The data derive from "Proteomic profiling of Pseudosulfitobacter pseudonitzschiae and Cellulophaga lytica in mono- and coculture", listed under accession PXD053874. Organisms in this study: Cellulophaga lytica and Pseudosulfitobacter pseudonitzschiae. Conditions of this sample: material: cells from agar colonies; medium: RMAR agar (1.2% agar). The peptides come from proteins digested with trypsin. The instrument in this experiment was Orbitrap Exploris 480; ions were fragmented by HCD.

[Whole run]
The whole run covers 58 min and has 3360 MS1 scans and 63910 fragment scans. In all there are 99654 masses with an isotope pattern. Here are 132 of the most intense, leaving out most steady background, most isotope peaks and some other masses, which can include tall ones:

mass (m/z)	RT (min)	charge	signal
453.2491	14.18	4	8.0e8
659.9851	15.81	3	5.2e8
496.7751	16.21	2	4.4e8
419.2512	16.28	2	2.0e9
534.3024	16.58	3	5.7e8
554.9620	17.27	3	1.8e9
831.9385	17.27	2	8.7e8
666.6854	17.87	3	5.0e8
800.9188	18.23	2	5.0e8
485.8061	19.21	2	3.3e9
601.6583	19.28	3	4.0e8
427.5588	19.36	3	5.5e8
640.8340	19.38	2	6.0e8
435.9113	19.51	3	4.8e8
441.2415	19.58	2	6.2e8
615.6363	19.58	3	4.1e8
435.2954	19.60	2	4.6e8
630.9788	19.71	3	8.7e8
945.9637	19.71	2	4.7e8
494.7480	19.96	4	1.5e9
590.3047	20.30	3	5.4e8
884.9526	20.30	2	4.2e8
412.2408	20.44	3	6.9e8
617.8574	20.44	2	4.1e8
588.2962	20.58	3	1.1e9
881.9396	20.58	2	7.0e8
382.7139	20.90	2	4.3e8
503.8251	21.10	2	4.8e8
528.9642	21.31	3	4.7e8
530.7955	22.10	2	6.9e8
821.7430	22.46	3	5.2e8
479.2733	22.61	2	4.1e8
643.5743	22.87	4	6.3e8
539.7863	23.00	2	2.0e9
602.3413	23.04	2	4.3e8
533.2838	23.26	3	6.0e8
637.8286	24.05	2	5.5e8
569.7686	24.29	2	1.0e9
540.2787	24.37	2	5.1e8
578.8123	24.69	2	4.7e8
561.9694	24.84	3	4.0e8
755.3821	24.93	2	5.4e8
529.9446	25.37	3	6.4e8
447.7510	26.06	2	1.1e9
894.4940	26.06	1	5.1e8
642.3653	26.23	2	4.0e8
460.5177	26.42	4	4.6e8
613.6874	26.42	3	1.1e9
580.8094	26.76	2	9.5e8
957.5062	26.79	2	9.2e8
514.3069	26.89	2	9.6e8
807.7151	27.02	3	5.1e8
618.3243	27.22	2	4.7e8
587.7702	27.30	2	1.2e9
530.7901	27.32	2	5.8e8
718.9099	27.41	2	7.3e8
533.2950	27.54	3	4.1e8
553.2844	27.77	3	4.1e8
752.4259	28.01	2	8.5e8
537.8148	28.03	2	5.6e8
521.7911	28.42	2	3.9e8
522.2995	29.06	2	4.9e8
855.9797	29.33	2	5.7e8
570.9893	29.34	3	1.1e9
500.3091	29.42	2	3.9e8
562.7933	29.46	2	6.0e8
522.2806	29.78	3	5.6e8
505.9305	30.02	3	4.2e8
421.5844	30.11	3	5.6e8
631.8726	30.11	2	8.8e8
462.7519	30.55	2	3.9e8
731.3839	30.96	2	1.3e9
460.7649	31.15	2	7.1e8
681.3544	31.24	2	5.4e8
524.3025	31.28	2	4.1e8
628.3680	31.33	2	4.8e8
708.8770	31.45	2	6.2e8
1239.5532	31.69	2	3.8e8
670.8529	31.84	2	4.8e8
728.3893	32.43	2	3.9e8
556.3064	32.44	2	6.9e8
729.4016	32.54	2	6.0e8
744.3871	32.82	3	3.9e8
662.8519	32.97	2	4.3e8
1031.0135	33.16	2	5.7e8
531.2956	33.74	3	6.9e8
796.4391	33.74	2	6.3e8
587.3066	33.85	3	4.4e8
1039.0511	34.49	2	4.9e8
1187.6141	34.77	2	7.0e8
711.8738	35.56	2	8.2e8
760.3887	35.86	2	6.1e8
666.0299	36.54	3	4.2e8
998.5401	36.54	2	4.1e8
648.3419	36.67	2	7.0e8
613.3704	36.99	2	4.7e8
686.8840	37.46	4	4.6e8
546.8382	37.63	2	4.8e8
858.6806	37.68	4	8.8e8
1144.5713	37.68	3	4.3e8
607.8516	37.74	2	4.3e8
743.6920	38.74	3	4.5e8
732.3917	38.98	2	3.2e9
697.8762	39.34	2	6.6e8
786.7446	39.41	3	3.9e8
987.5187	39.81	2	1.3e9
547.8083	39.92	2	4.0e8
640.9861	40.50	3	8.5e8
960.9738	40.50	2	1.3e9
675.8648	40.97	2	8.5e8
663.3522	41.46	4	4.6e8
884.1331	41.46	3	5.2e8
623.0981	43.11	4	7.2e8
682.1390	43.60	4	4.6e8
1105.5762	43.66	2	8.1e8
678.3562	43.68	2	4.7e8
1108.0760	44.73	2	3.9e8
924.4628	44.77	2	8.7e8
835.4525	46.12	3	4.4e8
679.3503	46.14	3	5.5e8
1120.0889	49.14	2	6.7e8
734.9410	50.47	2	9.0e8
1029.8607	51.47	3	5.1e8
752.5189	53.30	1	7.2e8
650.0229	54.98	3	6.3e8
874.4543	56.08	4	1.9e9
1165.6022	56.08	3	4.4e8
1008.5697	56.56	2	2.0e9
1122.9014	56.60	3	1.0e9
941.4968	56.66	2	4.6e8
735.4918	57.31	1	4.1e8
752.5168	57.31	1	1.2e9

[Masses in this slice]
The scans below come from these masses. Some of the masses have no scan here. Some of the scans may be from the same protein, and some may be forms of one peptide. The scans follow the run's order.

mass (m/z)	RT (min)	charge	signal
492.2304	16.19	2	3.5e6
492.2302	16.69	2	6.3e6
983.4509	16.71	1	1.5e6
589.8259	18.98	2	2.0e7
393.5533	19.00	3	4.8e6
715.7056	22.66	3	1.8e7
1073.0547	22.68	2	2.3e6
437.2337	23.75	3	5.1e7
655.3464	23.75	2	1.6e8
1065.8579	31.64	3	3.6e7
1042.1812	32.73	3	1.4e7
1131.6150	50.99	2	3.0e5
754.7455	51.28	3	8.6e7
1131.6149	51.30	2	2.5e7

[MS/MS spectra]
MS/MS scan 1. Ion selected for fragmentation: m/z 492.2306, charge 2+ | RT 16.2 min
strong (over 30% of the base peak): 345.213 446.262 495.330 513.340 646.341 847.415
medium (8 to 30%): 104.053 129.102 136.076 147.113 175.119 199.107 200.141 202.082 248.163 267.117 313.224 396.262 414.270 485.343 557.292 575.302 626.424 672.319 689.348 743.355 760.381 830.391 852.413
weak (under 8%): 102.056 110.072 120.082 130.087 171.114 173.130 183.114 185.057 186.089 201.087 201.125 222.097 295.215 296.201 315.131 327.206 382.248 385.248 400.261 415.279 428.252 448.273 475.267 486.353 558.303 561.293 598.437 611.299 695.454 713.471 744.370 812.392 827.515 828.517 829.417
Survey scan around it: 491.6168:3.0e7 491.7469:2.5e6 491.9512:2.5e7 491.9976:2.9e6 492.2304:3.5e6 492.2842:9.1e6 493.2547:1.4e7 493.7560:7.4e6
Assignment: MYQDALDK
Estimated confidence: 99%
Also possible: none found
Fragment assignments: y4 446.262, a2 267.117, y1-H2O 129.102, y1 147.113, y7 852.413, imm(M) 104.053, y6 689.348, imm(Y) 136.076, y6-NH3 672.319, y5 561.293, y1-NH3 130.087, y4-H2O 428.252, int. QDA 315.131
Probably mixed in: KAITVISNAETPTK (3+), giving b2 200.141, y2 248.163, b3 313.224, y3 345.213, b4 414.270, b5 513.340, y5 575.302, b6 626.424, y6 646.341, y7 760.381, y8 847.415

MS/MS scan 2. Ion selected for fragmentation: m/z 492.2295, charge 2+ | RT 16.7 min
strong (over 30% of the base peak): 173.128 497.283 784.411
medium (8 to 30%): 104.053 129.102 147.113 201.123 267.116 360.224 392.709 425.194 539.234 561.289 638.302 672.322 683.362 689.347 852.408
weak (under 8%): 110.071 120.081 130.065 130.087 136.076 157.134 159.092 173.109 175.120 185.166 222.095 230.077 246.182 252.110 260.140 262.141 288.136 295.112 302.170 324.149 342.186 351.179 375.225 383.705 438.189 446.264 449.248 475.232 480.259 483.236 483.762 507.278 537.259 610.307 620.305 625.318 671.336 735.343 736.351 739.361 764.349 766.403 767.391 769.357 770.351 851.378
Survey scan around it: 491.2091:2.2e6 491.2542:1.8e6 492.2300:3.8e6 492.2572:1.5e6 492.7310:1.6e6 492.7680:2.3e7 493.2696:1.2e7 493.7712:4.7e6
Same precursor as scan 1 and at about the same time. Recurring here: scan 1's y1, y4, y5, y6 and y7.
Assignment: MYQDALDK
Estimated confidence: 99%
Also possible: none found
Fragment assignments: a2 267.116, y7 852.408, imm(M) 104.053, y6 689.347, y1-H2O 129.102, y1 147.113, y6-NH3 672.322, y5 561.289, imm(Y) 136.076, y1-NH3 130.087, y4 446.264, y2 262.141, y6-H2O 671.336, b2 295.112, y3 375.225
Probably mixed in: SITWHNVK (2+), giving b2 201.123, y2 246.182, b3 302.170, y3 360.224, y4 497.283, y5 683.362, y6 784.411

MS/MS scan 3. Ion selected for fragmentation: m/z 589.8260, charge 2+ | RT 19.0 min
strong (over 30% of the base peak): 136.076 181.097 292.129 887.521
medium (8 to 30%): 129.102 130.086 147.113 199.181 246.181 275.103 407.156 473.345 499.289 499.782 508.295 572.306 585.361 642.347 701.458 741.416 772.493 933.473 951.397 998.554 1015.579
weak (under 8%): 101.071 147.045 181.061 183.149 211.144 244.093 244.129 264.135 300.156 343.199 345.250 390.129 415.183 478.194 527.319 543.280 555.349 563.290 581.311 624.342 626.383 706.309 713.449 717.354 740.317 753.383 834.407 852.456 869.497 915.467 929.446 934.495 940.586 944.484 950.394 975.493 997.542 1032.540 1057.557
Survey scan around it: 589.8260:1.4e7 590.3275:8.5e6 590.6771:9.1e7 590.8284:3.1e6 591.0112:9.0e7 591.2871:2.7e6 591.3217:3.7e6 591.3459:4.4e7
Assignment: YQDALDKVVK
Estimated confidence: 99%
Also possible: none found
Fragment assignments: imm(Y) 136.076, y8 887.521, b2 292.129, y1-H2O 129.102, y9-NH3^2 499.782, y7 772.493, y1 147.113, y9-H2O^2 499.289, b2-NH3 275.103, y9-NH3 998.554, y4 473.345, y6 701.458, b3 407.156, y1-NH3 130.086, y9^2 508.295, b8 933.473, y2 246.181, y9 1015.579, b9 1032.540, int. DK 244.129, int. DALD 415.183, y3 345.250, b4 478.194, a2 264.135, int. QD 244.093, b7 834.407, b6 706.309, b3-NH3 390.129, parent-NH3^2 581.311, int. DAL 300.156, imm(Q) 101.071, int. DKV 343.199

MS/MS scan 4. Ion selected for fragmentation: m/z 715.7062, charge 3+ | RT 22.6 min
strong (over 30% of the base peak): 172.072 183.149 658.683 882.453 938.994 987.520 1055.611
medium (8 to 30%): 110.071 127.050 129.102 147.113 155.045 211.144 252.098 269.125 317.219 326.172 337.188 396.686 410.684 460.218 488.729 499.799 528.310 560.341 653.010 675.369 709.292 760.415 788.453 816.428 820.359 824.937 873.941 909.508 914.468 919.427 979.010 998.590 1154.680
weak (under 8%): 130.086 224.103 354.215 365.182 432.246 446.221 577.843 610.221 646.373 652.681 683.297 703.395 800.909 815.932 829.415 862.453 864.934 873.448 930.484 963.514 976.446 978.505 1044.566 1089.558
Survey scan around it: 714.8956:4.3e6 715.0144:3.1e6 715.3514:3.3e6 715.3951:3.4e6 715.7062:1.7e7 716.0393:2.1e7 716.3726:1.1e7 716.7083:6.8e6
Assignment: GNPLDENNHVGPIIDKDAVK
Estimated confidence: 99%
Also possible: none found
Fragment assignments: y18^3 658.683, y16^2 882.453, y18^2 987.520, y10 1055.611, y17^2 938.994, int. PL-CO 183.149, b2 172.072, b2-NH3 155.045, y15^2 824.937, y9 998.590, y5 560.341, int. PL 211.144, y1 147.113, y11 1154.680, y16-NH3^2 873.941, int. PLD 326.172, y7 788.453, y14^2 760.415, y3 317.219, b3 269.125, y6 675.369, y15-NH3^2 816.428, y18-NH3^2 979.010, y9^2 499.799, imm(H) 110.071, y1-H2O 129.102, b3-NH3 252.098, y10^2 528.310, y15-H2O^2 815.932, y11^2 577.843, b4-NH3 365.182, y17-NH3^2 930.484, y16-H2O^2 873.448, y4 432.246, y1-NH3 130.086, y13^2 703.395, y12^2 646.373, int. PLDENN 683.297

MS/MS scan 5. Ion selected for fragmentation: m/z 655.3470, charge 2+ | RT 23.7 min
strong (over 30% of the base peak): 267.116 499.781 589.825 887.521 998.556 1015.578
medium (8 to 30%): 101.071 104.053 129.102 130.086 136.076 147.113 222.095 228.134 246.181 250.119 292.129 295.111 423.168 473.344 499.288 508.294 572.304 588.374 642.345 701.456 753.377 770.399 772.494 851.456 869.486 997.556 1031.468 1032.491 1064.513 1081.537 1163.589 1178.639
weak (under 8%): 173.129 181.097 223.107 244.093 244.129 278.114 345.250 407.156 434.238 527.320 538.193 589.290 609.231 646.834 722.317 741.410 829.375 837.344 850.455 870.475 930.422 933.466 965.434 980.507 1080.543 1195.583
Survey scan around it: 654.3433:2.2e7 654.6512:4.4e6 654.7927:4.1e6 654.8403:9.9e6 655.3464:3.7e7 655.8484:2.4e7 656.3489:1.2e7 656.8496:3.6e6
Against scan 3, the neutral mass is about 131.04 Da heavier. Shared peaks include scan 3's y2, y3, y4, y6, y7, y8, y9 and y9^2. Shifted by that mass: that scan's b2 to 423.168 (b3 here), b3 to 538.193 (b4 here), b4 to 609.231 (b5 here), b6 to 837.344 (b7 here), b7 to 965.434 (b8 here).
Assignment: MYQDALDKVVK
Estimated confidence: 99%
Also possible: none found
Fragment assignments: a2 267.116, y8 887.521, y9 1015.578, y10^2 589.825, y9-NH3^2 499.781, y9-NH3 998.556, y1 147.113, y7 772.494, b2 295.111, imm(M) 104.053, imm(Y) 136.076, y9-H2O^2 499.288, y9^2 508.294, y1-H2O 129.102, y4 473.344, imm(Q) 101.071, y10 1178.639, y6 701.456, b9 1064.513, y5 588.374, y2 246.181, y1-NH3 130.086, int. YQ 292.129, b3 423.168, b4 538.193, parent-NH3^2 646.834, int. QD 244.093, int. YQD 407.156, y3 345.250, b8 965.434, b5 609.231, int. DK 244.129, b7 837.344, b6 722.317

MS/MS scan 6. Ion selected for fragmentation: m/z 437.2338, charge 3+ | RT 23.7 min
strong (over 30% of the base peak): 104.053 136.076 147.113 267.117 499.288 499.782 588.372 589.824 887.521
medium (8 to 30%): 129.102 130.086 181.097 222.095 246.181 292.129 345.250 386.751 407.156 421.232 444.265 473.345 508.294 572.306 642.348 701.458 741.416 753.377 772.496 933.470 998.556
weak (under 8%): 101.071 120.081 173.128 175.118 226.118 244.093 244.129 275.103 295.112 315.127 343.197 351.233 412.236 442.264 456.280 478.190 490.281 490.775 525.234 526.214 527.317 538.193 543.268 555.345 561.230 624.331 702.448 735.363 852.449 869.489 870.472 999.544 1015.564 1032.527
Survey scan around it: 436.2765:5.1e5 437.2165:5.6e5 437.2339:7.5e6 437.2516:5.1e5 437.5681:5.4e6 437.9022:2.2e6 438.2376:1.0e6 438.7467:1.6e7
The same neutral mass as scan 5, in a different charge state and at about the same time. The peaks in common include that scan's y3, y4, y5, y6, y7, y8, y9^2 and y10^2.
Assignment: MYQDALDKVVK
Estimated confidence: 99%
Also possible: none found
Fragment assignments: imm(M) 104.053, a2 267.117, imm(Y) 136.076, y9-NH3^2 499.782, y8 887.521, y9-H2O^2 499.288, y10^2 589.824, y5 588.372, y1 147.113, y1-H2O 129.102, int. YQ 292.129, y7 772.496, y1-NH3 130.086, y4 473.345, y9^2 508.294, y6 701.458, y2 246.181, int. YQD 407.156, y9-NH3 998.556, y3 345.250, y7^2 386.751, y8^2 444.265, imm(Q) 101.071, int. QD 244.093, b2 295.112, int. DK 244.129, int. DKV 343.197, y6^2 351.233, b4 538.193, int. DKVV 442.264, int. YQDA 478.190, int. LDKV 456.280, y3^2 173.128

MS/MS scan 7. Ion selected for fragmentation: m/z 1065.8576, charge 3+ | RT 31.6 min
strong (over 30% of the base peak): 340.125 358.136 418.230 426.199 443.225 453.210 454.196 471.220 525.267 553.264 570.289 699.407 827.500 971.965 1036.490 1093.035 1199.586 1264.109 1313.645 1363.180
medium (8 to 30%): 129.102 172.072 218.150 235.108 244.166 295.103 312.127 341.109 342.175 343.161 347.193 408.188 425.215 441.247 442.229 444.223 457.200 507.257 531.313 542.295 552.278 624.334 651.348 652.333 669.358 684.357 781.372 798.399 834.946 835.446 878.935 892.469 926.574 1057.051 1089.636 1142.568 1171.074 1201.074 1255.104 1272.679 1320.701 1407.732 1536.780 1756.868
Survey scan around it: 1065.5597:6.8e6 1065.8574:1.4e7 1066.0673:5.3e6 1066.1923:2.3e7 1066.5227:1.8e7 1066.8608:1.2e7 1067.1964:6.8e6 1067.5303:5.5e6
Assignment: EGGNIVVEGGVLEGEGYESGC[+71.0371]YVKPAIAEAK
Estimated confidence: 90%
Also possible: none found
Fragment assignments: y7 699.407, y25^2 1313.645, y23^2 1199.586, y24^2 1264.109, b5-H2O 453.210, y26^2 1363.180, b5 471.220, y20^2 1093.035, b5-NH3 454.196, b4 358.136, a5 443.225, b6 570.289, y18^2 971.965, y8 827.500, b6-NH3 553.264, b4-H2O 340.125, y19^2 1036.490, y4 418.230, b6-H2O 552.278, y22^2 1171.074, a6 542.295, y13 1407.732, y24-H2O^2 1255.104, b7 669.358, y2 218.150, b7-NH3 652.333, y16^2 878.935, y12 1320.701, y9 926.574, y10 1089.636, int. GGNI 342.175, y21^2 1142.568, b8 798.399, y1-H2O 129.102, int. VEGG 343.161, y14 1536.780, b4-NH3 341.109, int. GN 172.072, y3 347.193, y16 1756.868, b7-H2O 651.348, b8-NH3 781.372, y5 531.313

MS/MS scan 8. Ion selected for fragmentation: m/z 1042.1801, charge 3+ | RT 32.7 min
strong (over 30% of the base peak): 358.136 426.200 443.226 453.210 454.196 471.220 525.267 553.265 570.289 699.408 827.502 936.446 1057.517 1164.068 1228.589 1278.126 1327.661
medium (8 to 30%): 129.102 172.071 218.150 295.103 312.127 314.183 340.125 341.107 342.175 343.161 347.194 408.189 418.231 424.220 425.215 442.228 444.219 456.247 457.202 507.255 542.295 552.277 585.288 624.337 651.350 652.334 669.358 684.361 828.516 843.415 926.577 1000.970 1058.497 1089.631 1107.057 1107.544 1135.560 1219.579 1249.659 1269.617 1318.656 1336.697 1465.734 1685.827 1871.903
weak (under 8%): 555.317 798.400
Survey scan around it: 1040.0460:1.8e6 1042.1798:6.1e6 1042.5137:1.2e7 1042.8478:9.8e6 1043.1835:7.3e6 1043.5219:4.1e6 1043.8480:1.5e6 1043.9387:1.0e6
Compared with scan 7, this peptide measures about 71.03 Da lighter. The peaks in common include scan 7's b8, y2, y3, y4, y7, y8, y9 and y10. Moved by the same mass, divided by the ion's charge: that scan's y12 to 1249.659, y13 to 1336.697, y14 to 1465.734, y16 to 1685.827, y16^2 to 843.415.
Assignment: EGGNIVVEGGVLEGEGYESGCYVKPAIAEAK
Estimated confidence: 90%
Also possible: none found
Fragment assignments: y25^2 1278.126, y7 699.408, y23^2 1164.068, b5-H2O 453.210, y24^2 1228.589, y26^2 1327.661, b5 471.220, b4 358.136, b5-NH3 454.196, a5 443.226, y20^2 1057.517, b6 570.289, y18^2 936.446, b6-NH3 553.265, y8 827.502, b4-H2O 340.125, y19^2 1000.970, y13 1336.697, y4 418.231, b6-H2O 552.277, y22^2 1135.560, y24-H2O^2 1219.579, a6 542.295, b7 669.358, y12 1249.659, b7-NH3 652.334, y16 1685.827, y14 1465.734, y2 218.150, y16^2 843.415, int. VEGG 343.161, int. GGNI 342.175, y25-NH3^2 1269.617, y21^2 1107.057, y9 926.577, y18 1871.903, b4-NH3 341.107, y1-H2O 129.102, y26-H2O^2 1318.656, y10 1089.631, int. GN 172.071, b7-H2O 651.350, y3 347.194, b8 798.400

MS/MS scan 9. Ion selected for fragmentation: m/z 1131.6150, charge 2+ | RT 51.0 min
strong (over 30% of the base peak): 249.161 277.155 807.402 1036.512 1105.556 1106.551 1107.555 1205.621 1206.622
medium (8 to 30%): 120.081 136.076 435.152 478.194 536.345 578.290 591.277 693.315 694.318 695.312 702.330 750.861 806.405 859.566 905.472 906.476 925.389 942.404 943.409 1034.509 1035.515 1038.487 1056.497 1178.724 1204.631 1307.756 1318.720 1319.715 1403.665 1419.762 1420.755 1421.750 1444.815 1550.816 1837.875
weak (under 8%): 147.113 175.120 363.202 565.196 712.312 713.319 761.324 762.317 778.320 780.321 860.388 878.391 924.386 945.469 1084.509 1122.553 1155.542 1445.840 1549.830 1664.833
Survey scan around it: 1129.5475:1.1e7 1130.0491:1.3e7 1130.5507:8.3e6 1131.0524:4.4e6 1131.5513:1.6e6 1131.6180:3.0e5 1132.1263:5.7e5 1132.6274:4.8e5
Assignment: NSFEIVQHETFAPILYLLK
Estimated confidence: 99%
Also possible: none found
Fragment assignments: b14^2 807.402, b12 1403.665, b4 478.194, imm(Y) 136.076, b12^2 702.330, imm(F) 120.081, y12 1444.815, b5 591.277, y7 859.566, y4 536.345, y10 1178.724, b13^2 750.861, y11 1307.756, b9 1084.509, y1 147.113, b16^2 945.469

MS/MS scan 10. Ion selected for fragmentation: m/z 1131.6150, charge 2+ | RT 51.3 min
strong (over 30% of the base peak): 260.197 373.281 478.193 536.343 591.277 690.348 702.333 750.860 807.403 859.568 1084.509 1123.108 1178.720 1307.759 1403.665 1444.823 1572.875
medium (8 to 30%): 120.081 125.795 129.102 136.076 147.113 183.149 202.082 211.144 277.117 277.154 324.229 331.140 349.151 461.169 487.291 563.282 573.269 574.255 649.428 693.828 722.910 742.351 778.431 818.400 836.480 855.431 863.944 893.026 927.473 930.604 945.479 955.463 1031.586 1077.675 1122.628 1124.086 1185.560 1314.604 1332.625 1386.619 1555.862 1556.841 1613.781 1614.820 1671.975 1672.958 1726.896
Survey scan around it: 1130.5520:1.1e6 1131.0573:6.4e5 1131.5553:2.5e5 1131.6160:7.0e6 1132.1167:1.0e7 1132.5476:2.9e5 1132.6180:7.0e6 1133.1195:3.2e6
Same precursor as scan 9 and at about the same time. Shared peaks include scan 9's b14^2, b16^2, y1, y4, y7, y10, y11 and y12.
Assignment: NSFEIVQHETFAPILYLLK
Estimated confidence: 99%
Also possible: none found
Fragment assignments: b4 478.193, b12 1403.665, y12 1444.823, y7 859.568, b5 591.277, y2 260.197, y4 536.343, parent-NH3^2 1123.108, b13^2 750.860, y3 373.281, b12^2 702.333, y11 1307.759, b14^2 807.403, b9 1084.509, y13 1572.875, y10 1178.720, b6 690.348, b11 1332.625, y1 147.113, b3 349.151, y5 649.428, int. PIL 324.229, b15^2 863.944, y8 930.604, b8 955.463, b10 1185.560, imm(F) 120.081, int. PI-CO 183.149, int. PI 211.144, y13-NH3 1555.862, y9 1077.675, y15^2 893.026, b16^2 945.479, b4-NH3 461.169, imm(Y) 136.076, int. LY 277.154, b12-NH3^2 693.828, y12^2 722.910, y14^2 836.480, y1-H2O 129.102, a5 563.282, int. PILY 487.291, b5-NH3 574.255, b15 1726.896, b5-H2O 573.269, b14 1613.781, b2 202.082, b11-H2O 1314.604, int. FE 277.117, b15-NH3^2 855.431, y13-NH3^2 778.431, a8 927.473, b7 818.400, b3-H2O 331.140, b12-NH3 1386.619, b13-NH3^2 742.351

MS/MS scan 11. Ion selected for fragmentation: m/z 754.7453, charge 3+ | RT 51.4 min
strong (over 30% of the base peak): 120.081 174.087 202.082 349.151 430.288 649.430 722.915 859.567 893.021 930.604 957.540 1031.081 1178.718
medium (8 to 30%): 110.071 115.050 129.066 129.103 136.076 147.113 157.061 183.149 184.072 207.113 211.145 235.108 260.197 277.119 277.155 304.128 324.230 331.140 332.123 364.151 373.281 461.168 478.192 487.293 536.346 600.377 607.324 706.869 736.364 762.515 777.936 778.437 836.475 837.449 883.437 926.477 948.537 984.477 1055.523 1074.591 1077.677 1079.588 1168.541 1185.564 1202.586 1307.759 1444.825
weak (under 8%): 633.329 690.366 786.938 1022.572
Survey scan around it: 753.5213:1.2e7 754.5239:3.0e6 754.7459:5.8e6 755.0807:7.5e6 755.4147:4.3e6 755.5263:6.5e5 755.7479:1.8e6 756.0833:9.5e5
Same neutral mass as scan 9, in a different charge state and at about the same time. Recurring here: scan 9's b4, y1, y4, y7, y10, y11 and y12.
Assignment: NSFEIVQHETFAPILYLLK
Estimated confidence: 99%
Also possible: none found
Fragment assignments: y7 859.567, imm(F) 120.081, a2 174.087, b2 202.082, y17^2 1031.081, y16^2 957.540, b3 349.151, y7^2 430.288, y15^2 893.021, y10 1178.718, y8 930.604, y12^2 722.915, y5 649.430, y11 1307.759, y13-NH3^2 778.437, y2 260.197, b3-H2O 331.140, int. FE 277.119, y9 1077.677, y14^2 836.475, y12 1444.825, y4 536.346, y16-H2O^2 948.537, b4 478.192, y3 373.281, int. SF-CO 207.113, y1 147.113, imm(H) 110.071, int. PILYL 600.377, y13-H2O^2 777.936, imm(Y) 136.076, b3-NH3 332.123, int. PI-CO 183.149, b10 1185.564, int. PIL 324.230, b4-NH3 461.168, y1-H2O 129.103, int. PILY 487.293, y6 762.515, b10-NH3 1168.541, int. PI 211.145, y18^2 1074.591, b2-H2O 184.072, int. SFE 364.151, int. LY 277.155, int. SF 235.108, y13^2 786.938, y17-NH3^2 1022.572

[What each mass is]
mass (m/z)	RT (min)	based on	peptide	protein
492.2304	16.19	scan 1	MYQDALDK	aldehyde dehydrogenase (NAD(+)) (F0RFK8)
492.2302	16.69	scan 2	MYQDALDK	aldehyde dehydrogenase (NAD(+)) (F0RFK8)
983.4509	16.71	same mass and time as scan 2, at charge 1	MYQDALDK	aldehyde dehydrogenase (NAD(+)) (F0RFK8)
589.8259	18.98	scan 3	YQDALDKVVK	aldehyde dehydrogenase (NAD(+)) (F0RFK8)
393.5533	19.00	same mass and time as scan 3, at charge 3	YQDALDKVVK	aldehyde dehydrogenase (NAD(+)) (F0RFK8)
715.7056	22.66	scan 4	GNPLDENNHVGPIIDKDAVK	aldehyde dehydrogenase (NAD(+)) (F0RFK8)
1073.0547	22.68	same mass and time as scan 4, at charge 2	GNPLDENNHVGPIIDKDAVK	aldehyde dehydrogenase (NAD(+)) (F0RFK8)
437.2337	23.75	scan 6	MYQDALDKVVK	aldehyde dehydrogenase (NAD(+)) (F0RFK8)
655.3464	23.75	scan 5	MYQDALDKVVK	aldehyde dehydrogenase (NAD(+)) (F0RFK8)
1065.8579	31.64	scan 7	EGGNIVVEGGVLEGEGYESGC[+71.0371]YVKPAIAEAK	aldehyde dehydrogenase (NAD(+)) (F0RFK8)
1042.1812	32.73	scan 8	EGGNIVVEGGVLEGEGYESGCYVKPAIAEAK	aldehyde dehydrogenase (NAD(+)) (F0RFK8)
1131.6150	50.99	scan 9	NSFEIVQHETFAPILYLLK	aldehyde dehydrogenase (NAD(+)) (F0RFK8)
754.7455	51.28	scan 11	NSFEIVQHETFAPILYLLK	aldehyde dehydrogenase (NAD(+)) (F0RFK8)
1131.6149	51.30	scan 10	NSFEIVQHETFAPILYLLK	aldehyde dehydrogenase (NAD(+)) (F0RFK8)

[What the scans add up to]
- Scans 1, 2, 3, 4, 5, 6, 7, 8, 9, 10 and 11: 6 peptides of aldehyde dehydrogenase (NAD(+)) (Celly_1128, F0RFK8). These scans cover residues 333-413 of its 517 residues.